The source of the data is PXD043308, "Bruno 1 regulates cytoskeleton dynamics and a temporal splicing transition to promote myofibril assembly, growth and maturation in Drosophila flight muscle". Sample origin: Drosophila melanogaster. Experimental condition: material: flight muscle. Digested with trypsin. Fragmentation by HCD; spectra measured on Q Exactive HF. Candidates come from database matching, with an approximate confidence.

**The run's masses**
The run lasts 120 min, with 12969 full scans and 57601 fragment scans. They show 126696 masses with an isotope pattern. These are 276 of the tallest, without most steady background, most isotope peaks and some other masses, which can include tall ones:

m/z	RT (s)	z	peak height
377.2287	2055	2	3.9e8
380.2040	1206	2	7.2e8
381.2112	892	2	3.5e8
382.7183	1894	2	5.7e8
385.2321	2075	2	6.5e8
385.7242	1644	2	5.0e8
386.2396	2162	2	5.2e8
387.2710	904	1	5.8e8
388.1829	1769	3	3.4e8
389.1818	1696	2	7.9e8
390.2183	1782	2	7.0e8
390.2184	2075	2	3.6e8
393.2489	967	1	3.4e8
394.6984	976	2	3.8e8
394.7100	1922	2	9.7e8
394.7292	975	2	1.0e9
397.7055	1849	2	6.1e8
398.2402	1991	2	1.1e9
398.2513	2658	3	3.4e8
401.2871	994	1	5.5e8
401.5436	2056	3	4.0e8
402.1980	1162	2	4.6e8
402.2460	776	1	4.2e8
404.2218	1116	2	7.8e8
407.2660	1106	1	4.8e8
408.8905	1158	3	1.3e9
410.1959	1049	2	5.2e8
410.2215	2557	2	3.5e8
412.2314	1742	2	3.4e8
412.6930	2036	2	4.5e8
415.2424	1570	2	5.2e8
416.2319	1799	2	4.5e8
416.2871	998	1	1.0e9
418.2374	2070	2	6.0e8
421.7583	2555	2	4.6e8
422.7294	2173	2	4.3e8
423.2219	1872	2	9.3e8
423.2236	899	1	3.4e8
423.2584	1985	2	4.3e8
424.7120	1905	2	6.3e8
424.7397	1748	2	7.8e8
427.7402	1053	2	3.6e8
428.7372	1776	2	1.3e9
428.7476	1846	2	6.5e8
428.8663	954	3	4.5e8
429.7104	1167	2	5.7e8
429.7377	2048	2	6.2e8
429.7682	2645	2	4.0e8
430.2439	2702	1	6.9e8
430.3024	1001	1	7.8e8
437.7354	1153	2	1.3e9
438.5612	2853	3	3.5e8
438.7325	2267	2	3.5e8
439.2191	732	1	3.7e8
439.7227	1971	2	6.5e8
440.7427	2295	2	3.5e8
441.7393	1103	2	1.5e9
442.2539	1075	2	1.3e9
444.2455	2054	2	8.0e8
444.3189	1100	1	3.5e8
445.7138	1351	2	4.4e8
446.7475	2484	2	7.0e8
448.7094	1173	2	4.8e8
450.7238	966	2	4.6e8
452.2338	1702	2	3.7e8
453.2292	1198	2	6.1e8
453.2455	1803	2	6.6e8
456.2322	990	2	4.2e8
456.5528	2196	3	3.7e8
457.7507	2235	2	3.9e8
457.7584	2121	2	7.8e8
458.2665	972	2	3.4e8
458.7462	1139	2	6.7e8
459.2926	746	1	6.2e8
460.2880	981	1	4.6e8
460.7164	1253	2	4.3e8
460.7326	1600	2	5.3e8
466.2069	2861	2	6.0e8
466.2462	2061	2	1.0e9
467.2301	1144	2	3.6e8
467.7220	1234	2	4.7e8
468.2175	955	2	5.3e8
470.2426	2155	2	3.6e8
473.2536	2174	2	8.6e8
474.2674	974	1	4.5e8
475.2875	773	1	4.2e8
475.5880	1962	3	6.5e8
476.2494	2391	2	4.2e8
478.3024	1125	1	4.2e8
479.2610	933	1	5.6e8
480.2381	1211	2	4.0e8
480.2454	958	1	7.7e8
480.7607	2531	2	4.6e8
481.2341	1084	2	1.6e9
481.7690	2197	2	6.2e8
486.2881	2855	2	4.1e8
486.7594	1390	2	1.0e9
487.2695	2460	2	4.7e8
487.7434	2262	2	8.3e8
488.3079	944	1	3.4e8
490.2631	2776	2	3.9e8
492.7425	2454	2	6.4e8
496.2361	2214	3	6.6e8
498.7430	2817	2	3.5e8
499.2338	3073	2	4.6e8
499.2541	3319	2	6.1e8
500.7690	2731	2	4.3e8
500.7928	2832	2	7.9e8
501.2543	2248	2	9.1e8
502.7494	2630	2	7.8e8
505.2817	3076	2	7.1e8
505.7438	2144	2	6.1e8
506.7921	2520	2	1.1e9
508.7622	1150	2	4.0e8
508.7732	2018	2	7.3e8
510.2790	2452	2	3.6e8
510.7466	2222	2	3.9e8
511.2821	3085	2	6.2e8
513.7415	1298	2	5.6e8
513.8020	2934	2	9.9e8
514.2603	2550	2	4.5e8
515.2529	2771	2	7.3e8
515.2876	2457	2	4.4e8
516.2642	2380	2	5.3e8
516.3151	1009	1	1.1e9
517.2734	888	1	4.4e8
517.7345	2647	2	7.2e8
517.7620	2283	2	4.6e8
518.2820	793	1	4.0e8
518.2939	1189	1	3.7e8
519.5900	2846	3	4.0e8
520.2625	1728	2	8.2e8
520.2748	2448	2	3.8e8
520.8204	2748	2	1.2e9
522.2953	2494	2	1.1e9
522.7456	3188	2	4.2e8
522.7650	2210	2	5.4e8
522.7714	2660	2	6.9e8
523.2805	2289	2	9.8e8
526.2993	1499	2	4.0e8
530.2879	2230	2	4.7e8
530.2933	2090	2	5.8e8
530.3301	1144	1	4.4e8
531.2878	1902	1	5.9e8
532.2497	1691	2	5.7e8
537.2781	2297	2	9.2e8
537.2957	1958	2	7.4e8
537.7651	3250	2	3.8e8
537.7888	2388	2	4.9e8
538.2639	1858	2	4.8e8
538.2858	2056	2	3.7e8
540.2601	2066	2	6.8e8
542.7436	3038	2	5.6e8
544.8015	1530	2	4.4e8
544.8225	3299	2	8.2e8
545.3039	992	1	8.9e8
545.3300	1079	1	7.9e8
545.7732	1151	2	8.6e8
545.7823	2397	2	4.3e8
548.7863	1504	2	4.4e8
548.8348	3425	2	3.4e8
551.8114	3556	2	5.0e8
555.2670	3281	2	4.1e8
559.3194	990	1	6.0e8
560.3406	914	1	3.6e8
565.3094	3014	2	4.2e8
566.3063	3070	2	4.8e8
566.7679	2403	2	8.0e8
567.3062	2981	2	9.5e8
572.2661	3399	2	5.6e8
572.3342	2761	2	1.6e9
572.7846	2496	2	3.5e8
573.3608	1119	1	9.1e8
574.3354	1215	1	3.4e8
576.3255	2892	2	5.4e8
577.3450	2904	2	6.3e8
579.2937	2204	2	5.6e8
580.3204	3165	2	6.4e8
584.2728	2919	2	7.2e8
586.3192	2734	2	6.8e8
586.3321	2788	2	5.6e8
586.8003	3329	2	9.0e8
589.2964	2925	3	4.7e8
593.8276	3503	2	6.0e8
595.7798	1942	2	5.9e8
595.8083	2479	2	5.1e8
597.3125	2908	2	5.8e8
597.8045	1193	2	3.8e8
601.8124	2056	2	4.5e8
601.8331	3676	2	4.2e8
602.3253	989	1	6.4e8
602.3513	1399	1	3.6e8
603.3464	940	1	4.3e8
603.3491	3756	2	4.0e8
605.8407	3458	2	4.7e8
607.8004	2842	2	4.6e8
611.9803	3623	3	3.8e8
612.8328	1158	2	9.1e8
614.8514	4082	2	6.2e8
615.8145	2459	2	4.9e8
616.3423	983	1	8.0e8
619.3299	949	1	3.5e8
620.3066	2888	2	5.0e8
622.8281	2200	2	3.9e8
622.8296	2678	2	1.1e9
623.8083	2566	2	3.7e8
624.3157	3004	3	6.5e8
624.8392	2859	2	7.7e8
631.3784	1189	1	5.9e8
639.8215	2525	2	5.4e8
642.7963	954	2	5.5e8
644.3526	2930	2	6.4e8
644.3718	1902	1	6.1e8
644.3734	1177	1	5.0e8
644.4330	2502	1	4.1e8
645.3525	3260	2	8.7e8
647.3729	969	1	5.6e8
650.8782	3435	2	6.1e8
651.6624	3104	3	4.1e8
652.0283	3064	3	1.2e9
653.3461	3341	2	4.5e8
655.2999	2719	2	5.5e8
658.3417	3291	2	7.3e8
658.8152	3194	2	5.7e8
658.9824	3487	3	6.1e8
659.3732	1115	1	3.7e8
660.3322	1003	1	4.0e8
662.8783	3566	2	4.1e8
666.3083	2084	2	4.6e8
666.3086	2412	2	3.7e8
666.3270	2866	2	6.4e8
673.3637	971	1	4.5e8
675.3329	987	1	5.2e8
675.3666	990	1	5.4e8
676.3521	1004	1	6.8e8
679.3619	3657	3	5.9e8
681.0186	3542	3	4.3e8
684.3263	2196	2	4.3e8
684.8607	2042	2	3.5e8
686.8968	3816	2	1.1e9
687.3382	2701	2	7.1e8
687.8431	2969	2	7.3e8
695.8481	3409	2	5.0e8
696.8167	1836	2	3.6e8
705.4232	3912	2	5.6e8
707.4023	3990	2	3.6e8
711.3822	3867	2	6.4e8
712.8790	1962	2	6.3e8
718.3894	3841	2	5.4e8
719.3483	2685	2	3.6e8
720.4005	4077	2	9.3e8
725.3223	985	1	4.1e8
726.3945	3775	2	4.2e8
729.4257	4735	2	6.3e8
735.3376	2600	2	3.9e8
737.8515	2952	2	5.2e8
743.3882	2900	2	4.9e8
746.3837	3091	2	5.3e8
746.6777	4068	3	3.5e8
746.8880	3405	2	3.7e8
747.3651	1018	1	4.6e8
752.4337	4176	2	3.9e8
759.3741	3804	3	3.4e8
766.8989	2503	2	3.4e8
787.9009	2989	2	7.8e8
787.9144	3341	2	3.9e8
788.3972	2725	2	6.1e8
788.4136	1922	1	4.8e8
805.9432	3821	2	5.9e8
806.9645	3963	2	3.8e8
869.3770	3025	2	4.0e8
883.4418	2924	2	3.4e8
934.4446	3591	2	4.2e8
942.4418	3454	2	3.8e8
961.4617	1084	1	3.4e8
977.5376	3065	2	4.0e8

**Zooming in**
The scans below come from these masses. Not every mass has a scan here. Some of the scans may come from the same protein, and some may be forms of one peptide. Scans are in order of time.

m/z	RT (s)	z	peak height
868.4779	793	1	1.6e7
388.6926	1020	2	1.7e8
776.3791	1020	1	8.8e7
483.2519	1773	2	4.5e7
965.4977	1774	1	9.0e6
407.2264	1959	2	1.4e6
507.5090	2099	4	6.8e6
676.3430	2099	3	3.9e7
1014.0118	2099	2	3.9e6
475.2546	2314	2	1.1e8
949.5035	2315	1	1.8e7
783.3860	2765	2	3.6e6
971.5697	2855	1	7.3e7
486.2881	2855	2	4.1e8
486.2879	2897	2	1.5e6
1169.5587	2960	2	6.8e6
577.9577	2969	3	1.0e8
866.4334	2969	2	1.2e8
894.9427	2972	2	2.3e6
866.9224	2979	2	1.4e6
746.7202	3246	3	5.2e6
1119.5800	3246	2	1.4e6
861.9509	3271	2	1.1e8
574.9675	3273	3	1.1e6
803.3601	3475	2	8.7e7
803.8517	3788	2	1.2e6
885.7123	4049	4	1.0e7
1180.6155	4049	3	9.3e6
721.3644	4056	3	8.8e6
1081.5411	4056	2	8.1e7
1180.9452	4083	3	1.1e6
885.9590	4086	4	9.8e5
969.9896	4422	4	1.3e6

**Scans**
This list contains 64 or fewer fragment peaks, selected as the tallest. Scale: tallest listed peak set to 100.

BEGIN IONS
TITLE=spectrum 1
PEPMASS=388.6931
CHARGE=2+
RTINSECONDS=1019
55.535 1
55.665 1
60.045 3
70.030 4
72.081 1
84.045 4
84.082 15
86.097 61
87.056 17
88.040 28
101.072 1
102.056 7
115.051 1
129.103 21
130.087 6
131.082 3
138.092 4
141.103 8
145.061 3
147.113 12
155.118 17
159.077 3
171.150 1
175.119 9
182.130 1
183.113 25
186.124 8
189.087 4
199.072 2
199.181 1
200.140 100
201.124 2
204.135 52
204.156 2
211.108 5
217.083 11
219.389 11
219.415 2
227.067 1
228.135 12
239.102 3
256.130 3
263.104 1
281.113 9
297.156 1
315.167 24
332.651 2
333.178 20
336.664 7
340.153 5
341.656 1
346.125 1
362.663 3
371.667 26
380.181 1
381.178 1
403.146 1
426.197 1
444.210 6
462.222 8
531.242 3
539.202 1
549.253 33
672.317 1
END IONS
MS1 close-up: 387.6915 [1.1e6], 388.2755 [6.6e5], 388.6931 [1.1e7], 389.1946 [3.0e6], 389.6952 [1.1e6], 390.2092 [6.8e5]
What it could be:
#1 NLSEEGK	98%
Fragment annotation: 147.113 (y1), 204.135 (y2), 333.178 (y3), 462.222 (y4), 549.253 (y5), 228.135 (b2), 315.167 (b3), 444.210 (b4), 129.103 (y1-H2O), 130.087 (y1-NH3), 186.124 (y2-H2O), 531.242 (y5-H2O), 211.108 (b2-NH3), 297.156 (b3-H2O), 426.197 (b4-H2O), 87.056 (a1), 200.140 (a2), 380.181 (parent-NH3^2), 183.113 (int(LS-H2O)), 189.087 (int(SE-CO)), 199.072 (int(SE-H2O)), 201.124 (int(LS)), 217.083 (int(SE)), 346.125 (int(SEE)), 403.146 (int(SEEG)), 60.045 (immonium S), 84.045 (immonium E-H2O), 84.082 (immonium K-NH3), 86.097 (immonium L/I), 102.056 (immonium E)

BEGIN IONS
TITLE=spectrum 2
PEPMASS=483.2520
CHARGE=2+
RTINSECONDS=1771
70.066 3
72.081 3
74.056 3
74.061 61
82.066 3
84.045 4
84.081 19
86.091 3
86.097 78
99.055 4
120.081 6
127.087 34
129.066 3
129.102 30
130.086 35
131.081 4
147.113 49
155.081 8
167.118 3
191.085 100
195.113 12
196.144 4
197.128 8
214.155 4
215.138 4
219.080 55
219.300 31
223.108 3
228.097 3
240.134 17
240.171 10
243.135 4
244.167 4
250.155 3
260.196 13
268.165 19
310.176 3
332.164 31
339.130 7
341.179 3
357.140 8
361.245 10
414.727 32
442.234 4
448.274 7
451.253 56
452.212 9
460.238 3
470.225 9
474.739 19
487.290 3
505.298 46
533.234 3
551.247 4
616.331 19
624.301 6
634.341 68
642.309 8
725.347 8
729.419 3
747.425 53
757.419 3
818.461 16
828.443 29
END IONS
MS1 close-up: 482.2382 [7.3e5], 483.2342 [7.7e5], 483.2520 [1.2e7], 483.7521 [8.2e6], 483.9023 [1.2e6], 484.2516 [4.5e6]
What it could be:
#1 M[Oxidation]ALEGSTIK	99%
Fragment annotation: 147.113 (y1), 260.196 (y2), 361.245 (y3), 448.274 (y4), 505.298 (y5), 634.341 (y6), 747.425 (y7), 818.461 (y8), 219.080 (b2), 332.164 (b3), 129.102 (y1-H2O), 130.086 (y1-NH3), 487.290 (y5-H2O), 616.331 (y6-H2O), 729.419 (y7-H2O), 155.081 (b2-CH4SO), 268.165 (b3-CH4SO), 642.309 (b7-CH4SO), 191.085 (a2), 451.253 (parent-CH4SO^2), 474.739 (parent-NH3^2), 197.128 (int(TI-H2O)), 215.138 (int(TI)), 243.135 (int(LE)), 74.061 (immonium T), 84.045 (immonium E-H2O), 84.081 (immonium K-NH3), 86.097 (immonium L/I)

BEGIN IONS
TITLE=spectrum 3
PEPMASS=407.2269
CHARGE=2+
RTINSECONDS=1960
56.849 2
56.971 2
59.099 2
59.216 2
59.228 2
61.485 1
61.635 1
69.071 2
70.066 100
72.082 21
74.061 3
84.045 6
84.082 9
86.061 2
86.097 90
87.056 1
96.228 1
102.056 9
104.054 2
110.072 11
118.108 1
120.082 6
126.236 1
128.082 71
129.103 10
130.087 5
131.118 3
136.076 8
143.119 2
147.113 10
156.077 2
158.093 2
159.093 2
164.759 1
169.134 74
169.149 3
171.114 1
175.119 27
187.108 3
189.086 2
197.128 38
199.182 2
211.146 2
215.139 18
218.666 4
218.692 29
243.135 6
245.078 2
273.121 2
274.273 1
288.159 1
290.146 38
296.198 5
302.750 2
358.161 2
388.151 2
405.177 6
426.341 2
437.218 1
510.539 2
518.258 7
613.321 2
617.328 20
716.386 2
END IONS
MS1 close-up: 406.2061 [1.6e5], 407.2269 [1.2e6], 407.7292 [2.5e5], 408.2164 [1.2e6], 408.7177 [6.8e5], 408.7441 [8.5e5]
What it could be:
#1 PVVLDDR	99%
Fragment annotation: 175.119 (y1), 290.146 (y2), 405.177 (y3), 518.258 (y4), 617.328 (y5), 716.386 (y6), 197.128 (b2), 296.198 (b3), 158.093 (y1-NH3), 273.121 (y2-NH3), 388.151 (y3-NH3), 169.134 (a2), 70.066 (immonium P), 72.082 (immonium V), 86.097 (immonium L/I)

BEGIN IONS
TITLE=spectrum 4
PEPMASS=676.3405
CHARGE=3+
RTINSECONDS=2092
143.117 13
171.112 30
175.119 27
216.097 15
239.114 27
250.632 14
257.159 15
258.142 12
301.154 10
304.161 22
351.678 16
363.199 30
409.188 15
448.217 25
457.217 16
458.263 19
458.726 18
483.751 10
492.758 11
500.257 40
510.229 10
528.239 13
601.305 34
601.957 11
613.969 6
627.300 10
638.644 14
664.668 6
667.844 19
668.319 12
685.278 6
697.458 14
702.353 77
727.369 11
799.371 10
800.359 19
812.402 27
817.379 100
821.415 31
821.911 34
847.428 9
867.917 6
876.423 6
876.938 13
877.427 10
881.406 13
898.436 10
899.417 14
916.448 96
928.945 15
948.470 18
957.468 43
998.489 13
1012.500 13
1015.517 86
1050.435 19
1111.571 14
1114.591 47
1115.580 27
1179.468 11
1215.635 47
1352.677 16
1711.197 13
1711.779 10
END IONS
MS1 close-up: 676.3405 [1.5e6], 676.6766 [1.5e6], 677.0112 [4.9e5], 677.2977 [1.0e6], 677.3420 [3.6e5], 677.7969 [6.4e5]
What it could be:
#1 LGSQSTTHTVVVDTTHTSR	99%
Fragment annotation: 175.119 (y1), 363.199 (y3), 500.257 (y4), 250.632 (y4^2), 601.305 (y5), 301.154 (y5^2), 702.353 (y6), 351.678 (y6^2), 817.379 (y7), 409.188 (y7^2), 916.448 (y8), 458.726 (y8^2), 1015.517 (y9), 1114.591 (y10), 1215.635 (y11), 1352.677 (y12), 727.369 (y13^2), 821.415 (y15^2), 928.945 (y17^2), 957.468 (y18^2), 638.644 (y18^3), 171.112 (b2), 258.142 (b3), 812.402 (b8), 457.217 (b9^2), 1012.500 (b10), 1111.571 (b11), 799.371 (y7-H2O), 800.359 (y7-NH3), 898.436 (y8-H2O), 899.417 (y8-NH3), 998.489 (y9-NH3), 667.844 (y12-H2O^2), 876.423 (y16-H2O^2), 876.938 (y16-NH3^2), 948.470 (y18-H2O^2), 448.217 (b9-H2O^2), 143.117 (a2), 216.097 (int(SQ)), 239.114 (int(TH)), 821.911 (y15^2+i)

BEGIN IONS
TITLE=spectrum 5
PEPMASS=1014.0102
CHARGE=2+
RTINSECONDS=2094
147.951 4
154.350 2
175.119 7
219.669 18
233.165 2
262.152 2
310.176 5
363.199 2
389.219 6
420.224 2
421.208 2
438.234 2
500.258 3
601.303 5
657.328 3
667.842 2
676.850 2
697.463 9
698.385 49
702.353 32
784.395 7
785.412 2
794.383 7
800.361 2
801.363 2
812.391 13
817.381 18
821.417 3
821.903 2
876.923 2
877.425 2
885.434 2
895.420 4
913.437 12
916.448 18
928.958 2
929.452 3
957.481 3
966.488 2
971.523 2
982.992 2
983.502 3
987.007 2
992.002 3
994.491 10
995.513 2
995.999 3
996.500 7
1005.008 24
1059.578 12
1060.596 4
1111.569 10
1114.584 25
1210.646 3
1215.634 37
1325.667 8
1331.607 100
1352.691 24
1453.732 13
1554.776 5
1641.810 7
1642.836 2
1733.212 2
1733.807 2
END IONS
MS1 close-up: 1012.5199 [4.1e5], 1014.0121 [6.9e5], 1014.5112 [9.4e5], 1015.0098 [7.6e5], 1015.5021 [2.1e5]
The same neutral mass as scan 4, in a different charge state and at about the same time. Recurring here: that scan's y6, y7, y8, y10, y11, y12, y15^2 and y17^2.
What it could be:
#1 LGSQSTTHTVVVDTTHTSR	99%
Fragment annotation: 175.119 (y1), 262.152 (y2), 363.199 (y3), 500.258 (y4), 601.303 (y5), 702.353 (y6), 817.381 (y7), 916.448 (y8), 1114.584 (y10), 1215.634 (y11), 1352.691 (y12), 676.850 (y12^2), 1453.732 (y13), 1554.776 (y14), 1641.810 (y15), 821.417 (y15^2), 885.434 (y16^2), 928.958 (y17^2), 812.391 (b8), 913.437 (b9), 1111.569 (b11), 1210.646 (b12), 1325.667 (b13), 800.361 (y7-NH3), 667.842 (y12-H2O^2), 876.923 (y16-NH3^2), 657.328 (b7-H2O), 794.383 (b8-H2O), 895.420 (b9-H2O), 994.491 (b10-H2O), 784.395 (a8), 1005.008 (parent-H2O^2), 877.425 (y16-NH3^2+i), 929.452 (y17^2+i)

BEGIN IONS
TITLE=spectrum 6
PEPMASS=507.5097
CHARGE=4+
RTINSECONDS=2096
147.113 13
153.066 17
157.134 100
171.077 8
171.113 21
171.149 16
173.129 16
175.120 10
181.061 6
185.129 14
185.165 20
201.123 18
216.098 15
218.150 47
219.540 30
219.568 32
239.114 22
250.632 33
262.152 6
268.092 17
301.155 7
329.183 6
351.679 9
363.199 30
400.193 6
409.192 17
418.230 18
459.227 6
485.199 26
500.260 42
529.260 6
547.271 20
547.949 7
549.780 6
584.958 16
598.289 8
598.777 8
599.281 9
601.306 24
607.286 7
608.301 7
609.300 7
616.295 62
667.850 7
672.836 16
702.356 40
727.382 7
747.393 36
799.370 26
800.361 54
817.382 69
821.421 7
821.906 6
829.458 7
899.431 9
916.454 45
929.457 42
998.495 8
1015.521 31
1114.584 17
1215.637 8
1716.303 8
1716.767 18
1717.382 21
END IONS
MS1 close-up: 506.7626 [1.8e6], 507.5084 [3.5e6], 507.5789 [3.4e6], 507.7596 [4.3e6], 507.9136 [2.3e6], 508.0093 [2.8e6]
The same neutral mass as scan 5, at another charge and at about the same time. The peaks in common include scan 5's y4, y5, y6, y7, y8, y10, y11 and y15^2.
What it could be:
#1 LGSQSTTHTVVVDTTHTSR	99%
Fragment annotation: 175.120 (y1), 262.152 (y2), 363.199 (y3), 500.260 (y4), 250.632 (y4^2), 601.306 (y5), 301.155 (y5^2), 702.356 (y6), 351.679 (y6^2), 817.382 (y7), 409.192 (y7^2), 916.454 (y8), 1015.521 (y9), 1114.584 (y10), 1215.637 (y11), 727.382 (y13^2), 821.421 (y15^2), 547.949 (y15^3), 171.113 (b2), 799.370 (y7-H2O), 800.361 (y7-NH3), 400.193 (y7-H2O^2), 899.431 (y8-NH3), 998.495 (y9-NH3), 667.850 (y12-H2O^2), 173.129 (int(TV-CO)), 201.123 (int(TV)), 216.098 (int(SQ)), 239.114 (int(TH))

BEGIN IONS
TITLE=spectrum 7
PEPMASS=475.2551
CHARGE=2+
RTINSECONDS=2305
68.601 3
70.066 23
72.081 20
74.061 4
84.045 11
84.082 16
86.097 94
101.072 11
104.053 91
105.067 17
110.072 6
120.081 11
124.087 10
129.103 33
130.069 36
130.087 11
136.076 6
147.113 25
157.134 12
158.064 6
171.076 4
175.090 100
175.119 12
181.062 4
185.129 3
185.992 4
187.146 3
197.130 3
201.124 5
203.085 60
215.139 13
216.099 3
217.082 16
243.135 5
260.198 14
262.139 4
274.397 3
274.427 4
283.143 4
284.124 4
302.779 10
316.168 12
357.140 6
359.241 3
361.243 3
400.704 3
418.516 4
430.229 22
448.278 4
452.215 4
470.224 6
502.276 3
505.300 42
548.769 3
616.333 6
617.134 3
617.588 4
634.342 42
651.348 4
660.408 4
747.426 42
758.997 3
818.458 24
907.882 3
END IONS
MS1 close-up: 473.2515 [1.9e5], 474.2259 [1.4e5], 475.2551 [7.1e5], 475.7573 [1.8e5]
Against scan 2, the neutral mass is about 15.99 Da lighter. Recurring here: that scan's y1, y2, y3, y4, y5, y6, y7 and y8. Moved by the same mass: that scan's b2 to 203.085, b3 to 316.168.
What it could be:
#1 MALEGSTIK	99%
Fragment annotation: 147.113 (y1), 260.198 (y2), 361.243 (y3), 448.278 (y4), 505.300 (y5), 634.342 (y6), 747.426 (y7), 818.458 (y8), 203.085 (b2), 316.168 (b3), 129.103 (y1-H2O), 130.087 (y1-NH3), 616.333 (y6-H2O), 175.090 (a2), 157.134 (int(AL-CO)), 185.129 (int(AL)), 187.146 (int(TI-CO)), 197.130 (int(TI-H2O)), 215.139 (int(TI)), 243.135 (int(LE)), 74.061 (immonium T), 84.045 (immonium E-H2O), 84.082 (immonium K-NH3), 86.097 (immonium L/I), 104.053 (immonium M)

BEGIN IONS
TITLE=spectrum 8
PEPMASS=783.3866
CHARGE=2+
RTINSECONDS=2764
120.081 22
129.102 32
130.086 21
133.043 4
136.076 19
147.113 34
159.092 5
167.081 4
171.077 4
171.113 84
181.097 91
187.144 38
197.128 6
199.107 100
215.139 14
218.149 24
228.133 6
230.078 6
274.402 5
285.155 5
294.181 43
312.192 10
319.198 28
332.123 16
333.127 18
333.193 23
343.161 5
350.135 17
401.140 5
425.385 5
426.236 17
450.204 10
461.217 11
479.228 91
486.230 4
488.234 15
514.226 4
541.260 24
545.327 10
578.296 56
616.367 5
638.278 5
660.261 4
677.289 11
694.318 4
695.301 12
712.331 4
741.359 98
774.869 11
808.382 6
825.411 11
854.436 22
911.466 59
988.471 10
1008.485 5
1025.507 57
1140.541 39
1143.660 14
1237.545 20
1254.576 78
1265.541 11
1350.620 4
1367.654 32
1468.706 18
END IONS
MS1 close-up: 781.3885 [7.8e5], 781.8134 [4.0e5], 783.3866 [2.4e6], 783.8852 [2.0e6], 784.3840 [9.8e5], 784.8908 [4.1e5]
What it could be:
#1 PTINDNGIYVC[Carbamidomethyl]TAK	99%
Fragment annotation: 147.113 (y1), 218.149 (y2), 319.198 (y3), 479.228 (y4), 578.296 (y5), 741.359 (y6), 854.436 (y7), 911.466 (y8), 1025.507 (y9), 1140.541 (y10), 1254.576 (y11), 1367.654 (y12), 1468.706 (y13), 199.107 (b2), 312.192 (b3), 426.236 (b4), 541.260 (b5), 712.331 (b7), 825.411 (b8), 988.471 (b9), 129.102 (y1-H2O), 130.086 (y1-NH3), 461.217 (y4-H2O), 1008.485 (y9-NH3), 1237.545 (y11-NH3), 181.097 (b2-H2O), 294.181 (b3-H2O), 638.278 (b6-NH3), 694.318 (b7-H2O), 695.301 (b7-NH3), 808.382 (b8-NH3), 171.113 (a2), 774.869 (parent-NH3^2), 187.144 (int(TI-CO)), 197.128 (int(TI-H2O)), 215.139 (int(TI)), 228.133 (int(IN)), 230.078 (int(ND)), 285.155 (int(NGI)), 343.161 (int(IND)), 401.140 (int(NDNG)), 133.043 (immonium C(cam)), 136.076 (immonium Y)

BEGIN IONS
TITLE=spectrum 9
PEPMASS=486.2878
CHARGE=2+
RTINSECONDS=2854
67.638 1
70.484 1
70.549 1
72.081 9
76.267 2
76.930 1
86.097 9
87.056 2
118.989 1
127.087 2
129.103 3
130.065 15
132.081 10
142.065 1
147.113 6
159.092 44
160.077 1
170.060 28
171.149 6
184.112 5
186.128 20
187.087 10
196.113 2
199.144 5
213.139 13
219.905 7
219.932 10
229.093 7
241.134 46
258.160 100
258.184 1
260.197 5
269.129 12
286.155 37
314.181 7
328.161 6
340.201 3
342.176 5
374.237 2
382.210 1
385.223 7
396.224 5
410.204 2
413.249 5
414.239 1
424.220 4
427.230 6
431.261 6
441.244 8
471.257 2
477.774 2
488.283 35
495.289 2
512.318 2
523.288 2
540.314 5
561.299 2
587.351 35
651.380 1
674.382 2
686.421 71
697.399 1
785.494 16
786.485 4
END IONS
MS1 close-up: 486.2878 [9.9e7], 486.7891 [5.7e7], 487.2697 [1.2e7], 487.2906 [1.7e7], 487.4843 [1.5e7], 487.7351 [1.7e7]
What it could be:
#1 WVVVGGNIK	99%
Fragment annotation: 147.113 (y1), 260.197 (y2), 374.237 (y3), 431.261 (y4), 488.283 (y5), 587.351 (y6), 686.421 (y7), 785.494 (y8), 286.155 (b2), 385.223 (b3), 129.103 (y1-H2O), 413.249 (y4-H2O), 414.239 (y4-NH3), 471.257 (y5-NH3), 258.160 (a2), 477.774 (parent-NH3^2), 171.149 (int(VV-CO)), 199.144 (int(VV)), 229.093 (int(GGN)), 328.161 (int(VGGN)), 342.176 (int(GGNI)), 72.081 (immonium V), 86.097 (immonium L/I), 87.056 (immonium N), 159.092 (immonium W)

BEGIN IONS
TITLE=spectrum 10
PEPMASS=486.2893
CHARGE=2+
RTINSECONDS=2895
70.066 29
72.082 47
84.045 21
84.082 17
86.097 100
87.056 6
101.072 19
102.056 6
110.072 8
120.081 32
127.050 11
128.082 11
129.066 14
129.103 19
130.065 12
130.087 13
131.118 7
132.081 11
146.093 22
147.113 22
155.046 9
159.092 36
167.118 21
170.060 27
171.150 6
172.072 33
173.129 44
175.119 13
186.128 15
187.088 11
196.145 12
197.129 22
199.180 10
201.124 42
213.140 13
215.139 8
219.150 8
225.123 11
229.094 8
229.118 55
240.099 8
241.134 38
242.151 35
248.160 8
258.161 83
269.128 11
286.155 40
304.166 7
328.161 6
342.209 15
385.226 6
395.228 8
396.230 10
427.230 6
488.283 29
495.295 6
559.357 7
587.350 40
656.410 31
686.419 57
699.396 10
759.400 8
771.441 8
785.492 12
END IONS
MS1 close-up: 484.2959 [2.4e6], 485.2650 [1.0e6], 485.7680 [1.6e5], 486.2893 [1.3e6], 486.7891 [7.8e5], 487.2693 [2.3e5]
The same precursor as scan 9. Recurring here: scan 9's b2, b3, y1, y5, y6, y7 and y8.
What it could be:
#1 WVVVGGNIK	99%
Fragment annotation: 147.113 (y1), 488.283 (y5), 587.350 (y6), 686.419 (y7), 785.492 (y8), 286.155 (b2), 385.226 (b3), 129.103 (y1-H2O), 130.087 (y1-NH3), 258.161 (a2), 229.094 (int(GGN)), 328.161 (int(VGGN)), 72.082 (immonium V), 84.082 (immonium K-NH3), 86.097 (immonium L/I), 87.056 (immonium N), 159.092 (immonium W)

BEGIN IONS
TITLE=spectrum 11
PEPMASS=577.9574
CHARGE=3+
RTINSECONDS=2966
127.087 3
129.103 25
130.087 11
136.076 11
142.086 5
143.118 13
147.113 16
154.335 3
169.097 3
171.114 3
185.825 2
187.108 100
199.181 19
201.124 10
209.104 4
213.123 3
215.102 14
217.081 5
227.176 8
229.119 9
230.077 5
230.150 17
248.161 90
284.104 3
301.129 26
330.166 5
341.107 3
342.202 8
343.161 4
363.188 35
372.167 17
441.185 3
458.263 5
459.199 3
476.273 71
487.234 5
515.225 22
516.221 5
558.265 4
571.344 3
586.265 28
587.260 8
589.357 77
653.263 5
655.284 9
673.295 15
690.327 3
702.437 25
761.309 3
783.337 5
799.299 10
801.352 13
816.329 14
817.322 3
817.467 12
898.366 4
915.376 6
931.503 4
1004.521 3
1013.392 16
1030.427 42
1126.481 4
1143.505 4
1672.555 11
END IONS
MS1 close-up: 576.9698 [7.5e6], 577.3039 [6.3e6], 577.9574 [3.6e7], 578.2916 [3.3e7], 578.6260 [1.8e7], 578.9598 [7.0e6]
What it could be:
#1 DVYHASQNDLILDTK	99%
Fragment annotation: 147.113 (y1), 248.161 (y2), 363.188 (y3), 476.273 (y4), 589.357 (y5), 702.437 (y6), 817.467 (y7), 931.503 (y8), 215.102 (b2), 515.225 (b4), 586.265 (b5), 673.295 (b6), 801.352 (b7), 1030.427 (b9), 1143.505 (b10), 129.103 (y1-H2O), 130.087 (y1-NH3), 230.150 (y2-H2O), 458.263 (y4-H2O), 571.344 (y5-H2O), 655.284 (b6-H2O), 783.337 (b7-H2O), 898.366 (b8-NH3), 1013.392 (b9-NH3), 1126.481 (b10-NH3), 187.108 (a2), 558.265 (a5), 199.181 (int(LI-CO)), 201.124 (int(DL-CO)), 209.104 (int(HA)), 217.081 (int(DT)), 227.176 (int(LI)), 229.119 (int(DL)), 230.077 (int(ND)), 301.129 (int(YH)), 330.166 (int(LDT)), 342.202 (int(DLI)), 343.161 (int(NDL)), 372.167 (int(YHA)), 459.199 (int(YHAS)), 136.076 (immonium Y)

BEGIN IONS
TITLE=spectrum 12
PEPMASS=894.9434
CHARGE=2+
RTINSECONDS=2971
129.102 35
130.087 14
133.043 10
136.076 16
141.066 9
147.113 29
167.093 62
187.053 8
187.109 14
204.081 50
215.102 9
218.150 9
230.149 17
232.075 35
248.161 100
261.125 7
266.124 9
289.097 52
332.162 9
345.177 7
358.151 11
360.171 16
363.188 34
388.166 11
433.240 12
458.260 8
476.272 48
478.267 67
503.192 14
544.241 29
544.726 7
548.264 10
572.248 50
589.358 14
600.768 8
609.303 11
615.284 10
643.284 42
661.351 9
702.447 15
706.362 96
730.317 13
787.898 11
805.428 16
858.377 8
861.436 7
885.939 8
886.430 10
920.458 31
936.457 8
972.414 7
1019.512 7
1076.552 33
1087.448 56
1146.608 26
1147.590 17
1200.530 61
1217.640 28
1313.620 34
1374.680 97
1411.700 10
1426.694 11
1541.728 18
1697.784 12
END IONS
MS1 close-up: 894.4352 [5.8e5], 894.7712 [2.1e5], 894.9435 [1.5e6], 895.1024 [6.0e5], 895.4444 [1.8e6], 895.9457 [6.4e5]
Relative to scan 11, the neutral mass is about 57.02 Da heavier. Recurring here: scan 11's b2, y1, y2, y3, y4, y5 and y6. Moved by the same mass: scan 11's b4 to 572.248, b5 to 643.284, b6 to 730.317, b7 to 858.377, b9 to 1087.448.
What it could be:
#1 DVYH[Carbamidomethyl]ASQNDLILDTK	75%
Fragment annotation: 147.113 (y1), 248.161 (y2), 363.188 (y3), 476.272 (y4), 589.358 (y5), 702.447 (y6), 1146.608 (y10), 1217.640 (y11), 706.362 (y12^2), 787.898 (y13^2), 215.102 (b2), 572.248 (b4), 643.284 (b5), 730.317 (b6), 858.377 (b7), 972.414 (b8), 1087.448 (b9), 1200.530 (b10), 600.768 (b10^2), 1313.620 (b11), 1426.694 (b12), 1541.728 (b13), 129.102 (y1-H2O), 130.087 (y1-NH3), 230.149 (y2-H2O), 345.177 (y3-H2O), 458.260 (y4-H2O), 187.109 (a2), 885.939 (parent-H2O^2), 886.430 (parent-NH3^2), 266.124 (int(H[Carbamidomethyl]A)), 358.151 (int(YH[Carbamidomethyl])), 136.076 (immonium Y)

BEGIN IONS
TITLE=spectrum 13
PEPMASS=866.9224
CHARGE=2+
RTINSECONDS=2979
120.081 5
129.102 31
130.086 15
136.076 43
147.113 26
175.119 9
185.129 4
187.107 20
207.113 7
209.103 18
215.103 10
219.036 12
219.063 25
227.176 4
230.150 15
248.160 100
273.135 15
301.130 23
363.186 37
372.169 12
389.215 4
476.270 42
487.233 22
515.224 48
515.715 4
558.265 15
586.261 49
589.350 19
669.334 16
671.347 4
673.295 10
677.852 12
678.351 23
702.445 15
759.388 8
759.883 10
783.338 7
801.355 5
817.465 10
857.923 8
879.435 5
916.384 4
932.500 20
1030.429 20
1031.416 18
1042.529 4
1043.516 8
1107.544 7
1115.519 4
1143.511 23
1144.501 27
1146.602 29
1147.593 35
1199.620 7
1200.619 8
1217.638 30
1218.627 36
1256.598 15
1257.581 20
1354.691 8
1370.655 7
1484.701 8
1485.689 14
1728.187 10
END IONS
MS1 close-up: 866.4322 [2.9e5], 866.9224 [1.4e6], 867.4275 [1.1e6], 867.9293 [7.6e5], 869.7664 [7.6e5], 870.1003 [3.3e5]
Relative to scan 11, the neutral mass is about 0.98 Da heavier. Shared peaks include that scan's b7, y1, y2, y3, y4, y5, y6 and y7. Moved by the same mass: scan 11's b9 to 1031.416, b10 to 1144.501, y8 to 932.500.
What it could be:
#1 DVYHASQN[Deamidated]DLILDTK	99%
Fragment annotation: 147.113 (y1), 248.160 (y2), 363.186 (y3), 476.270 (y4), 589.350 (y5), 702.445 (y6), 817.465 (y7), 932.500 (y8), 1147.593 (y10), 1218.627 (y11), 678.351 (y12^2), 759.883 (y13^2), 215.103 (b2), 515.224 (b4), 586.261 (b5), 673.295 (b6), 801.355 (b7), 916.384 (b8), 1031.416 (b9), 1144.501 (b10), 1257.581 (b11), 1370.655 (b12), 1485.689 (b13), 129.102 (y1-H2O), 130.086 (y1-NH3), 230.150 (y2-H2O), 1042.529 (y9-H2O), 1043.516 (y9-NH3), 1200.619 (y11-H2O), 669.334 (y12-H2O^2), 783.338 (b7-H2O), 187.107 (a2), 487.233 (a4), 558.265 (a5), 857.923 (parent-H2O^2), 209.103 (int(HA)), 227.176 (int(LI)), 273.135 (int(YH-CO)), 301.130 (int(YH)), 372.169 (int(YHA)), 136.076 (immonium Y)

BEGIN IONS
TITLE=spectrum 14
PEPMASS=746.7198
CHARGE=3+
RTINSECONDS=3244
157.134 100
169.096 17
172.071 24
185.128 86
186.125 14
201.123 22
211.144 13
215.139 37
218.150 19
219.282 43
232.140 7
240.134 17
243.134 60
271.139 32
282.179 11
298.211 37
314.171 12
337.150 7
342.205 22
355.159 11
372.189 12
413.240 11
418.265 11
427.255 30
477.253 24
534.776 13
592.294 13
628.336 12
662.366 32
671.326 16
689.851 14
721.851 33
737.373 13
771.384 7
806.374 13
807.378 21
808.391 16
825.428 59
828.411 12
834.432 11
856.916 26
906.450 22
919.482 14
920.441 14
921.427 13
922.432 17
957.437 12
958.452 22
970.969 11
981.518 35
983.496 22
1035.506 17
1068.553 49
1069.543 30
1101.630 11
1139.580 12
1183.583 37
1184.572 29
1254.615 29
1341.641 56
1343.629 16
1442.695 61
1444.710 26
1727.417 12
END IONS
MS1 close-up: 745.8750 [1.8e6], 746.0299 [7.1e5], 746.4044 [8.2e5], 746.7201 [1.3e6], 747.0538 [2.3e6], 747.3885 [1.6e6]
What it could be:
#1 AILEVGNVTSADSGVYK[Carbamidomethyl]C[Carbamidomethyl]VAK	90%
Fragment annotation: 218.150 (y2), 477.253 (y4), 662.366 (y5), 825.428 (y6), 981.518 (y8), 1068.553 (y9), 534.776 (y9^2), 1183.583 (y10), 592.294 (y10^2), 1254.615 (y11), 1341.641 (y12), 671.326 (y12^2), 1442.695 (y13), 721.851 (y13^2), 771.384 (y14^2), 828.411 (y15^2), 856.916 (y16^2), 906.450 (y17^2), 970.969 (y18^2), 185.128 (b2), 298.211 (b3), 427.255 (b4), 201.123 (y2-NH3), 157.134 (a2), 172.071 (int(GN)), 215.139 (int(LE-CO)), 243.134 (int(LE)), 271.139 (int(VGN)), 342.205 (int(LEV)), 372.189 (int(GNVT))

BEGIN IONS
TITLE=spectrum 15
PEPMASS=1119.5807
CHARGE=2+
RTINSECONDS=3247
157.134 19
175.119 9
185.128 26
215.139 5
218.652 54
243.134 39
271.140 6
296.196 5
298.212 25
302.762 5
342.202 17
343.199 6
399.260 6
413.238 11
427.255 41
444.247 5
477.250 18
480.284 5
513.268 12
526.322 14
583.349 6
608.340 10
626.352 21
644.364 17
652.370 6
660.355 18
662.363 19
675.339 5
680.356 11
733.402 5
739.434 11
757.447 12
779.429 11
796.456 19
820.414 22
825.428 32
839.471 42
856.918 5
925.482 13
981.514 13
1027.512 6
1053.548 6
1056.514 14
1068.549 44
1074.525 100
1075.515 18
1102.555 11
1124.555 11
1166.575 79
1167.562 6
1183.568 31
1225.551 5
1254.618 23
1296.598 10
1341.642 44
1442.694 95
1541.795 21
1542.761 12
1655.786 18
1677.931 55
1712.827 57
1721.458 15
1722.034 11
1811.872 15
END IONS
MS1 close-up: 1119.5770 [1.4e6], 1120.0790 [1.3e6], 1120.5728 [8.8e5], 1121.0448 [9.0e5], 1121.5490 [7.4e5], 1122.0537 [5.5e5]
Same neutral mass as scan 14, at another charge and at about the same time. The peaks in common include scan 14's y6, y8, y9, y10, y11, y12, y13 and y16^2.
What it could be:
#1 AILEVGNVTSADSGVYK[Carbamidomethyl]C[Carbamidomethyl]VAK	90%
Fragment annotation: 477.250 (y4), 662.363 (y5), 825.428 (y6), 981.514 (y8), 1068.549 (y9), 1183.568 (y10), 1254.618 (y11), 1341.642 (y12), 1442.694 (y13), 1655.786 (y15), 1712.827 (y16), 856.918 (y16^2), 1027.512 (y19^2), 185.128 (b2), 298.212 (b3), 427.255 (b4), 526.322 (b5), 583.349 (b6), 796.456 (b8), 680.356 (b7-NH3), 779.429 (b8-NH3), 157.134 (a2), 399.260 (a4), 215.139 (int(LE-CO)), 243.134 (int(LE)), 271.140 (int(VGN)), 342.202 (int(LEV))

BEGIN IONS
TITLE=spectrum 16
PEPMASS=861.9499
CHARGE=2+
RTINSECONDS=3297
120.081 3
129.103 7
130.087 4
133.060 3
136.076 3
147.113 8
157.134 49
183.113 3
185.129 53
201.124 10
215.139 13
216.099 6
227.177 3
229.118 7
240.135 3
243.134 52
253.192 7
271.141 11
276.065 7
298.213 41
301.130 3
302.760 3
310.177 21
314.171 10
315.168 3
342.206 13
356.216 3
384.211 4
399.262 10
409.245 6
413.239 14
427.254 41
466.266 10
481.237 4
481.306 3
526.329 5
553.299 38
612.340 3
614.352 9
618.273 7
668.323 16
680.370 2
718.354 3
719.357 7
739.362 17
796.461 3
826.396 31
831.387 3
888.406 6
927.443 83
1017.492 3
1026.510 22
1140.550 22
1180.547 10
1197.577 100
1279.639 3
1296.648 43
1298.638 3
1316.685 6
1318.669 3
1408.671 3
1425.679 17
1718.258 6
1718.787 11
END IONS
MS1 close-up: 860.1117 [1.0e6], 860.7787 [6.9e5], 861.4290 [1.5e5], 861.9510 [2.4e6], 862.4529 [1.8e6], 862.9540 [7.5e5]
Against scan 14, this peptide measures about 515.25 Da lighter. Shared peaks include scan 14's b2, b3 and b4. Moved by the same mass: scan 14's y5 to 147.113 (y1 here), y6 to 310.177 (y2 here), y8 to 466.266 (y4 here), y9 to 553.299 (y5 here), y10 to 668.323 (y6 here).
What it could be:
#1 AILEVGNVTSADSGVYK	99%
Fragment annotation: 147.113 (y1), 310.177 (y2), 409.245 (y3), 466.266 (y4), 553.299 (y5), 668.323 (y6), 739.362 (y7), 826.396 (y8), 927.443 (y9), 1026.510 (y10), 1140.550 (y11), 1197.577 (y12), 1296.648 (y13), 1425.679 (y14), 185.129 (b2), 298.213 (b3), 427.254 (b4), 526.329 (b5), 796.461 (b8), 129.103 (y1-H2O), 130.087 (y1-NH3), 1180.547 (y12-NH3), 1408.671 (y14-NH3), 680.370 (b7-NH3), 157.134 (a2), 399.262 (a4), 183.113 (int(VT-H2O)), 201.124 (int(VT)), 215.139 (int(LE-CO)), 227.177 (int(IL)), 229.118 (int(EV)), 243.134 (int(LE)), 271.141 (int(VGN)), 315.168 (int(NVT)), 356.216 (int(ILE)), 136.076 (immonium Y)

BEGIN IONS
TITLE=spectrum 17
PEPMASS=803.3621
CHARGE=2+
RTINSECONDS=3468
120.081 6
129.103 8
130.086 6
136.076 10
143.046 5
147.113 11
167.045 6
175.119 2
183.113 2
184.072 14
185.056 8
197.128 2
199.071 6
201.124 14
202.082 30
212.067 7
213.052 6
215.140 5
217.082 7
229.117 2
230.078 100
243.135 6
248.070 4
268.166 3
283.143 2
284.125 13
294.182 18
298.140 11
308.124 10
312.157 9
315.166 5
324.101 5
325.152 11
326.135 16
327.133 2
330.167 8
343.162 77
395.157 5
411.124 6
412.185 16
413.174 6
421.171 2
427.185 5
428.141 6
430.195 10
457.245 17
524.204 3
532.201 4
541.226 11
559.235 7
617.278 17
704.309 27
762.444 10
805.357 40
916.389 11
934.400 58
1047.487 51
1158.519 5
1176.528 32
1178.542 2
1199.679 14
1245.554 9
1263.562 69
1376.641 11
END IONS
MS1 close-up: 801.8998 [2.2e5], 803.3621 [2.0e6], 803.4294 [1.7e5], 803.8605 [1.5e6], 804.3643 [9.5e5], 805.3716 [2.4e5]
What it could be:
#1 NDLSEIETSC[Carbamidomethyl]YFK	99%
Fragment annotation: 147.113 (y1), 294.182 (y2), 457.245 (y3), 617.278 (y4), 704.309 (y5), 805.357 (y6), 934.400 (y7), 1047.487 (y8), 1176.528 (y9), 1263.562 (y10), 1376.641 (y11), 230.078 (b2), 343.162 (b3), 430.195 (b4), 559.235 (b5), 129.103 (y1-H2O), 130.086 (y1-NH3), 916.389 (y7-H2O), 1158.519 (y9-H2O), 1245.554 (y10-H2O), 212.067 (b2-H2O), 213.052 (b2-NH3), 325.152 (b3-H2O), 326.135 (b3-NH3), 412.185 (b4-H2O), 541.226 (b5-H2O), 202.082 (a2), 315.166 (a3), 183.113 (int(LS-H2O)), 199.071 (int(SE-H2O)), 201.124 (int(LS)), 215.140 (int(EI-CO)), 217.082 (int(SE)), 229.117 (int(DL)), 243.135 (int(EI)), 248.070 (int(SC[Carbamidomethyl])), 312.157 (int(LSE-H2O)), 324.101 (int(C[Carbamidomethyl]Y)), 330.167 (int(LSE)), 120.081 (immonium F), 136.076 (immonium Y)

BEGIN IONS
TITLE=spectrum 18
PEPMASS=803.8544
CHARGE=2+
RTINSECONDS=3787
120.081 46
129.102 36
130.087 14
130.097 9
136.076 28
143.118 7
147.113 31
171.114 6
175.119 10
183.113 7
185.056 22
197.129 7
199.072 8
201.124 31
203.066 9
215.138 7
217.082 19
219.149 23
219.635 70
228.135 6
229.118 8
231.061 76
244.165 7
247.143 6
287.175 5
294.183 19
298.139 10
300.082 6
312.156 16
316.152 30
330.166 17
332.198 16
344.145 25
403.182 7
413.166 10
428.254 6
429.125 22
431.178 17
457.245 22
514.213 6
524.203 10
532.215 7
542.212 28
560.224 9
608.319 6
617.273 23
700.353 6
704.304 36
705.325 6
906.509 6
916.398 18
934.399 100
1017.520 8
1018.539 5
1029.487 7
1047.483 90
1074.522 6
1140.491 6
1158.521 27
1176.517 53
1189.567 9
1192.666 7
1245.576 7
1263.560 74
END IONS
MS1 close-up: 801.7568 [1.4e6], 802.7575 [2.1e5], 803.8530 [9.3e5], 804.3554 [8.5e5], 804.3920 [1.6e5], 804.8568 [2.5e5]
Against scan 17, the neutral mass is about 0.98 Da heavier. Recurring here: scan 17's y2, y3, y4, y5, y7, y8, y9 and y10. Shifted by that mass: scan 17's b2 to 231.061, b3 to 344.145, b4 to 431.178, b5 to 560.224.
What it could be:
#1 N[Deamidated]DLSEIETSC[Carbamidomethyl]YFK	98%
Fragment annotation: 147.113 (y1), 294.183 (y2), 457.245 (y3), 617.273 (y4), 704.304 (y5), 403.182 (y6^2), 934.399 (y7), 1047.483 (y8), 1176.517 (y9), 1263.560 (y10), 231.061 (b2), 344.145 (b3), 431.178 (b4), 560.224 (b5), 129.102 (y1-H2O), 130.087 (y1-NH3), 916.398 (y7-H2O), 1158.521 (y9-H2O), 413.166 (b4-H2O), 542.212 (b5-H2O), 203.066 (a2), 316.152 (a3), 183.113 (int(LS-H2O)), 199.072 (int(SE-H2O)), 201.124 (int(LS)), 217.082 (int(SE)), 229.118 (int(DL)), 312.156 (int(LSE-H2O)), 330.166 (int(LSE)), 120.081 (immonium F), 136.076 (immonium Y)

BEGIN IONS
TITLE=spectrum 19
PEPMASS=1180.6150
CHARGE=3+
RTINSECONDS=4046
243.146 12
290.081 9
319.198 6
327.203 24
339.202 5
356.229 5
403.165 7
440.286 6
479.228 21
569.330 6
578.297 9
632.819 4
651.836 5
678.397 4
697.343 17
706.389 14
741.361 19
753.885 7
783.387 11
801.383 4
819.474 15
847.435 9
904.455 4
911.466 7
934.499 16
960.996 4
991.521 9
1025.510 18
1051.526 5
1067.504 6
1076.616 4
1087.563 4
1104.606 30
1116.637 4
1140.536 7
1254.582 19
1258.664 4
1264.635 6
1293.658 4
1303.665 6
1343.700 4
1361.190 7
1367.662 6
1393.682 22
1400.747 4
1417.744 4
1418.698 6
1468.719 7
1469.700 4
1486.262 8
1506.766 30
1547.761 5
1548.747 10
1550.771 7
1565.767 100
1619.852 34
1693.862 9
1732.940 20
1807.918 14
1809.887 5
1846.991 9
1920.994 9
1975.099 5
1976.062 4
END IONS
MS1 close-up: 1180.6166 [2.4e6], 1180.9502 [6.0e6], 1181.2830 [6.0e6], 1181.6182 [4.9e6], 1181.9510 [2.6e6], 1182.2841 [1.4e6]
Relative to scan 8, the neutral mass is about 1974.06 Da heavier. The peaks in common include that scan's y5, y6, y8, y9, y10, y11, y12 and y13.
What it could be:
#1 VVQIEHLDGIC[Carbamidomethyl]ELIINKPTINDNGIYVC[Carbamidomethyl]TAK	99%
Fragment annotation: 319.198 (y3), 479.228 (y4), 578.297 (y5), 741.361 (y6), 911.466 (y8), 1025.510 (y9), 1140.536 (y10), 1254.582 (y11), 1367.662 (y12), 1468.719 (y13), 1565.767 (y14), 783.387 (y14^2), 1693.862 (y15), 847.435 (y15^2), 1807.918 (y16), 904.455 (y16^2), 1920.994 (y17), 960.996 (y17^2), 1303.665 (y23^2), 1361.190 (y24^2), 1486.262 (y26^2), 1550.771 (y27^2), 327.203 (b3), 440.286 (b4), 569.330 (b5), 706.389 (b6), 819.474 (b7), 934.499 (b8), 991.521 (b9), 1104.606 (b10), 1264.635 (b11), 632.819 (b11^2), 1393.682 (b12), 697.343 (b12^2), 1506.766 (b13), 753.885 (b13^2), 1619.852 (b14), 1732.940 (b15), 1846.991 (b16), 1343.700 (b24^2), 1547.761 (y14-H2O), 1548.747 (y14-NH3), 678.397 (a6), 1076.616 (a10), 243.146 (int(NK)), 290.081 (int(C[Carbamidomethyl]E)), 356.229 (int(INK)), 403.165 (int(IC[Carbamidomethyl]E))

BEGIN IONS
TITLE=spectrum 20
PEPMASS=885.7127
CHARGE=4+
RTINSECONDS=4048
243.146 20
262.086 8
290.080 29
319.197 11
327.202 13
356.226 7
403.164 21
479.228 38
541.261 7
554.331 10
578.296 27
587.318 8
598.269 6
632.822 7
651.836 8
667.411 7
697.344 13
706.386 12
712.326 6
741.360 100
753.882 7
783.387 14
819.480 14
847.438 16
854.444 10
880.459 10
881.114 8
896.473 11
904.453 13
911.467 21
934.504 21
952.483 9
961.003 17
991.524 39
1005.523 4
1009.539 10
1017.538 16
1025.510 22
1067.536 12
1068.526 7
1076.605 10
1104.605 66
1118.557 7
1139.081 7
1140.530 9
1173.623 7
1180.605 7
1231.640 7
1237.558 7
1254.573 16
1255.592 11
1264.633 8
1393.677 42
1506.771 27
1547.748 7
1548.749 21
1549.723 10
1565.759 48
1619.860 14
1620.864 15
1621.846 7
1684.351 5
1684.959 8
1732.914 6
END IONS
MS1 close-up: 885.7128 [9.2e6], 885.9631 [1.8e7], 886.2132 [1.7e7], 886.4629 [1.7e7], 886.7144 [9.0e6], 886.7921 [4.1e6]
The same neutral mass as scan 19, at another charge and at about the same time. The peaks in common include that scan's y9, y10, y11, y14, y14^2, y15^2, y16^2 and y17^2.
What it could be:
#1 VVQIEHLDGIC[Carbamidomethyl]ELIINKPTINDNGIYVC[Carbamidomethyl]TAK	99%
Fragment annotation: 319.197 (y3), 479.228 (y4), 578.296 (y5), 741.360 (y6), 854.444 (y7), 911.467 (y8), 1025.510 (y9), 1140.530 (y10), 1254.573 (y11), 1565.759 (y14), 783.387 (y14^2), 847.438 (y15^2), 904.453 (y16^2), 961.003 (y17^2), 1017.538 (y18^2), 327.202 (b3), 706.386 (b6), 819.480 (b7), 934.504 (b8), 991.524 (b9), 1104.605 (b10), 1264.633 (b11), 632.822 (b11^2), 1393.677 (b12), 697.344 (b12^2), 1506.771 (b13), 753.882 (b13^2), 1619.860 (b14), 1732.914 (b15), 1237.558 (y11-NH3), 1547.748 (y14-H2O), 1548.749 (y14-NH3), 952.483 (y17-NH3^2), 1076.605 (a10), 1180.605 (parent^3), 243.146 (int(NK)), 262.086 (int(C[Carbamidomethyl]T)), 290.080 (int(C[Carbamidomethyl]E)), 403.164 (int(IC[Carbamidomethyl]E)), 541.261 (int(PTIND)), 1620.864 (b14+i)

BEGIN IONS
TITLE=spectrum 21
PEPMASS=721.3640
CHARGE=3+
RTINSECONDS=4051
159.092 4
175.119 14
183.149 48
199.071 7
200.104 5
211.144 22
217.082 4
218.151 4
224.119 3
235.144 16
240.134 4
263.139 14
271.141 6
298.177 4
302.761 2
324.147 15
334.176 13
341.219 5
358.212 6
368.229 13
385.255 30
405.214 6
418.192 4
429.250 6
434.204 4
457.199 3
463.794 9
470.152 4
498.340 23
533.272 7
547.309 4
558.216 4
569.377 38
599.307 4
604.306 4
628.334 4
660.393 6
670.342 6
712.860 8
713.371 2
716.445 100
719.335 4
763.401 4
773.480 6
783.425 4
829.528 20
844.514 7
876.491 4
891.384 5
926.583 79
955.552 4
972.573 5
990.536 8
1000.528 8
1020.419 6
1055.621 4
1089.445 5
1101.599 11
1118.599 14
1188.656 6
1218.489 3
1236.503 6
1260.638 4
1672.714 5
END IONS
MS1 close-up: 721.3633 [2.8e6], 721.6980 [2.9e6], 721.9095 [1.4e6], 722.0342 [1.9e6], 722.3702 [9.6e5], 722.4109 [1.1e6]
What it could be:
#1 VYAAQADGDESEPIFALPLR	99%
Fragment annotation: 175.119 (y1), 385.255 (y3), 498.340 (y4), 569.377 (y5), 716.445 (y6), 829.528 (y7), 926.583 (y8), 463.794 (y8^2), 1055.621 (y9), 263.139 (b2), 334.176 (b3), 405.214 (b4), 533.272 (b5), 604.306 (b6), 719.335 (b7), 891.384 (b9), 1020.419 (b10), 1236.503 (b12), 368.229 (y3-NH3), 713.371 (y13-H2O^2), 1089.445 (b11-H2O), 1218.489 (b12-H2O), 235.144 (a2), 183.149 (int(PI-CO)), 199.071 (int(ES-H2O)), 200.104 (int(AQ)), 211.144 (int(PI)), 217.082 (int(ES)), 271.141 (int(AAQ)), 358.212 (int(PIF)), 429.250 (int(PIFA)), 434.204 (int(YAAQ))

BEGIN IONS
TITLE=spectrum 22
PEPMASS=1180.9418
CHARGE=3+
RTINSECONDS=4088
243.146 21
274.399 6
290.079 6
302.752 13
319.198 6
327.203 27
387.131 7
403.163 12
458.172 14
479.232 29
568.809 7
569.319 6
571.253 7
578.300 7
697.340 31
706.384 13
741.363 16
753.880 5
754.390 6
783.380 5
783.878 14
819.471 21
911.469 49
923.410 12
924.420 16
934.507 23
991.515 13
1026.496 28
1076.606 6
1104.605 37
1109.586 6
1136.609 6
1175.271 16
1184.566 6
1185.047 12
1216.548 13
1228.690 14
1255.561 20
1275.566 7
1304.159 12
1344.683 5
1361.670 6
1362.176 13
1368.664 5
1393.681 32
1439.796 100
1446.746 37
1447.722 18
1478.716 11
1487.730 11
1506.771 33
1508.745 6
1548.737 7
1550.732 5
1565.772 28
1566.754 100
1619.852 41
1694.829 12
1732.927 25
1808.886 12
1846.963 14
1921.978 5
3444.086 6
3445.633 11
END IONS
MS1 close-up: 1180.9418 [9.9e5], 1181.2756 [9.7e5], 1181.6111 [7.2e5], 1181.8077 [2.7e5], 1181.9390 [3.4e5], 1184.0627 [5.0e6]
Against scan 19, this peptide measures about 0.98 Da heavier. Recurring here: that scan's b14, b15, b16, y3, y4, y5, y6 and y8. Shifted by that mass, divided by the ion's charge: that scan's y9 to 1026.496, y11 to 1255.561, y12 to 1368.664, y14 to 1566.754, y14^2 to 783.878.
What it could be:
#1 VVQIEHLDGIC[Carbamidomethyl]ELIINKPTINDN[Deamidated]GIYVC[Carbamidomethyl]TAK	99%
Fragment annotation: 319.198 (y3), 479.232 (y4), 578.300 (y5), 741.363 (y6), 911.469 (y8), 1026.496 (y9), 571.253 (y10^2), 1255.561 (y11), 1368.664 (y12), 1566.754 (y14), 783.878 (y14^2), 1694.829 (y15), 1808.886 (y16), 1921.978 (y17), 1304.159 (y23^2), 1361.670 (y24^2), 327.203 (b3), 569.319 (b5), 706.384 (b6), 819.471 (b7), 934.507 (b8), 991.515 (b9), 1104.605 (b10), 1393.681 (b12), 697.340 (b12^2), 1506.771 (b13), 753.880 (b13^2), 1619.852 (b14), 1732.927 (b15), 1846.963 (b16), 1548.737 (y14-H2O), 1076.606 (a10), 1175.271 (parent-NH3^3), 243.146 (int(NK)), 290.079 (int(C[Carbamidomethyl]E)), 403.163 (int(IC[Carbamidomethyl]E)), 1362.176 (y24^2+i)

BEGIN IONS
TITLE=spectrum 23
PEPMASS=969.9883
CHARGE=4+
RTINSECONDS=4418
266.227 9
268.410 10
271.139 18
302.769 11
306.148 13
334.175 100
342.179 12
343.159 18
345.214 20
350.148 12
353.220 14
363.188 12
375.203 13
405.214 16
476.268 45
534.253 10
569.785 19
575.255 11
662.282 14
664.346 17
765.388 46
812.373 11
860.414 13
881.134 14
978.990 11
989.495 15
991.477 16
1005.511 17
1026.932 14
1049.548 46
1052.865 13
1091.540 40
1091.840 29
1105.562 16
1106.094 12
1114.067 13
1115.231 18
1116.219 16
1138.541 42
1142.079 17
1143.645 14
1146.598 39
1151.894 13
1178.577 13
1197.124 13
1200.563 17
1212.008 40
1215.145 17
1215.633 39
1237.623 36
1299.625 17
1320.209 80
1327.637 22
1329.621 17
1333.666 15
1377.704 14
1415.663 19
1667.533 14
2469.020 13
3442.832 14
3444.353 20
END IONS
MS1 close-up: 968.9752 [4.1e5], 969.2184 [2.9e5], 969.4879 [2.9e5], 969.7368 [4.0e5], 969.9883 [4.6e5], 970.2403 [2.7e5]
What it could be:
#1 VYAAQADGDESEPIFALPLRDVYHASQNDLILDTK isolated at M+2	80%
#2 VYAAQ[Deamidated]ADGDESEPIFALPLRDVYHASQNDLILDTK isolated at M+1	5%
Fragment annotation, taking the likeliest candidate: 363.188 (y3), 476.268 (y4), 1146.598 (y10), 1049.548 (y18^2), 1106.094 (y19^2), 1215.145 (y21^2), 1320.209 (y23^2), 1052.865 (y28^3), 334.175 (b3), 405.214 (b4), 271.139 (int(AAQ)), 342.179 (int(AAQA)), 343.159 (int(NDL))

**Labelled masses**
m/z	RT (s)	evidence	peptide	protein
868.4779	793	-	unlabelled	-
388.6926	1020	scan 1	NLSEEGK	Strn-Mlck
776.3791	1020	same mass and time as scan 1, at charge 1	NLSEEGK	Strn-Mlck
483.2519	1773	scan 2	M[Oxidation]ALEGSTIK	Strn-Mlck
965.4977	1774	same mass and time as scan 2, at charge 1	M[Oxidation]ALEGSTIK	Strn-Mlck
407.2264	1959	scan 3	PVVLDDR	Strn-Mlck
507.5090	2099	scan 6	LGSQSTTHTVVVDTTHTSR	Strn-Mlck
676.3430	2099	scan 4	LGSQSTTHTVVVDTTHTSR	Strn-Mlck
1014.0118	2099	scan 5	LGSQSTTHTVVVDTTHTSR	Strn-Mlck
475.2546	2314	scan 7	MALEGSTIK	Strn-Mlck
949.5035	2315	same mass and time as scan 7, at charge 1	MALEGSTIK	Strn-Mlck
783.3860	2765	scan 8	PTINDNGIYVC[Carbamidomethyl]TAK	Strn-Mlck
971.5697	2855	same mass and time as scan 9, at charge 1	WVVVGGNIK	Strn-Mlck
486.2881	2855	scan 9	WVVVGGNIK	Strn-Mlck
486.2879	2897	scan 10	WVVVGGNIK	Strn-Mlck
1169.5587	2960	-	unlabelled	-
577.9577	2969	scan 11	DVYHASQNDLILDTK	Strn-Mlck
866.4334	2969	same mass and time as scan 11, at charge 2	DVYHASQNDLILDTK	Strn-Mlck
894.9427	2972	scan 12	DVYH[Carbamidomethyl]ASQNDLILDTK (uncertain)	Strn-Mlck, if the peptide is right
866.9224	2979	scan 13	DVYHASQN[Deamidated]DLILDTK	Strn-Mlck
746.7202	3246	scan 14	AILEVGNVTSADSGVYK[Carbamidomethyl]C[Carbamidomethyl]VAK	Strn-Mlck
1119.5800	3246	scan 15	AILEVGNVTSADSGVYK[Carbamidomethyl]C[Carbamidomethyl]VAK	Strn-Mlck
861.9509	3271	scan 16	AILEVGNVTSADSGVYK	Strn-Mlck
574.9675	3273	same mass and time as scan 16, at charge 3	AILEVGNVTSADSGVYK	Strn-Mlck
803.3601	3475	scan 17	NDLSEIETSC[Carbamidomethyl]YFK	Strn-Mlck
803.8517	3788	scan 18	N[Deamidated]DLSEIETSC[Carbamidomethyl]YFK	Strn-Mlck
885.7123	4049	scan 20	VVQIEHLDGIC[Carbamidomethyl]ELIINKPTINDNGIYVC[Carbamidomethyl]TAK	Strn-Mlck
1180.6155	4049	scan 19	VVQIEHLDGIC[Carbamidomethyl]ELIINKPTINDNGIYVC[Carbamidomethyl]TAK	Strn-Mlck
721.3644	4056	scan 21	VYAAQADGDESEPIFALPLR	Strn-Mlck
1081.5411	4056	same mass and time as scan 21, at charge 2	VYAAQADGDESEPIFALPLR	Strn-Mlck
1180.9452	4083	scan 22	VVQIEHLDGIC[Carbamidomethyl]ELIINKPTINDN[Deamidated]GIYVC[Carbamidomethyl]TAK	Strn-Mlck
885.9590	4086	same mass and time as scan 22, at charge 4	VVQIEHLDGIC[Carbamidomethyl]ELIINKPTINDN[Deamidated]GIYVC[Carbamidomethyl]TAK	Strn-Mlck
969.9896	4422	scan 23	VYAAQADGDESEPIFALPLRDVYHASQNDLILDTK isolated at M+2 (uncertain)	Strn-Mlck

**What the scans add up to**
- Scans 1, 2, 3, 4, 5, 6, 7, 8, 9, 10, 11, 13, 14, 15, 16, 17, 18, 19, 20, 21, 22 and 23: 13 peptides of Stretchin-Mlck, isoform R (Strn-Mlck, A1ZA73). These scans cover residues 725-733, 753-837, 854-891 and 894-912 of its 1918 residues. Scan 12 may belong here too.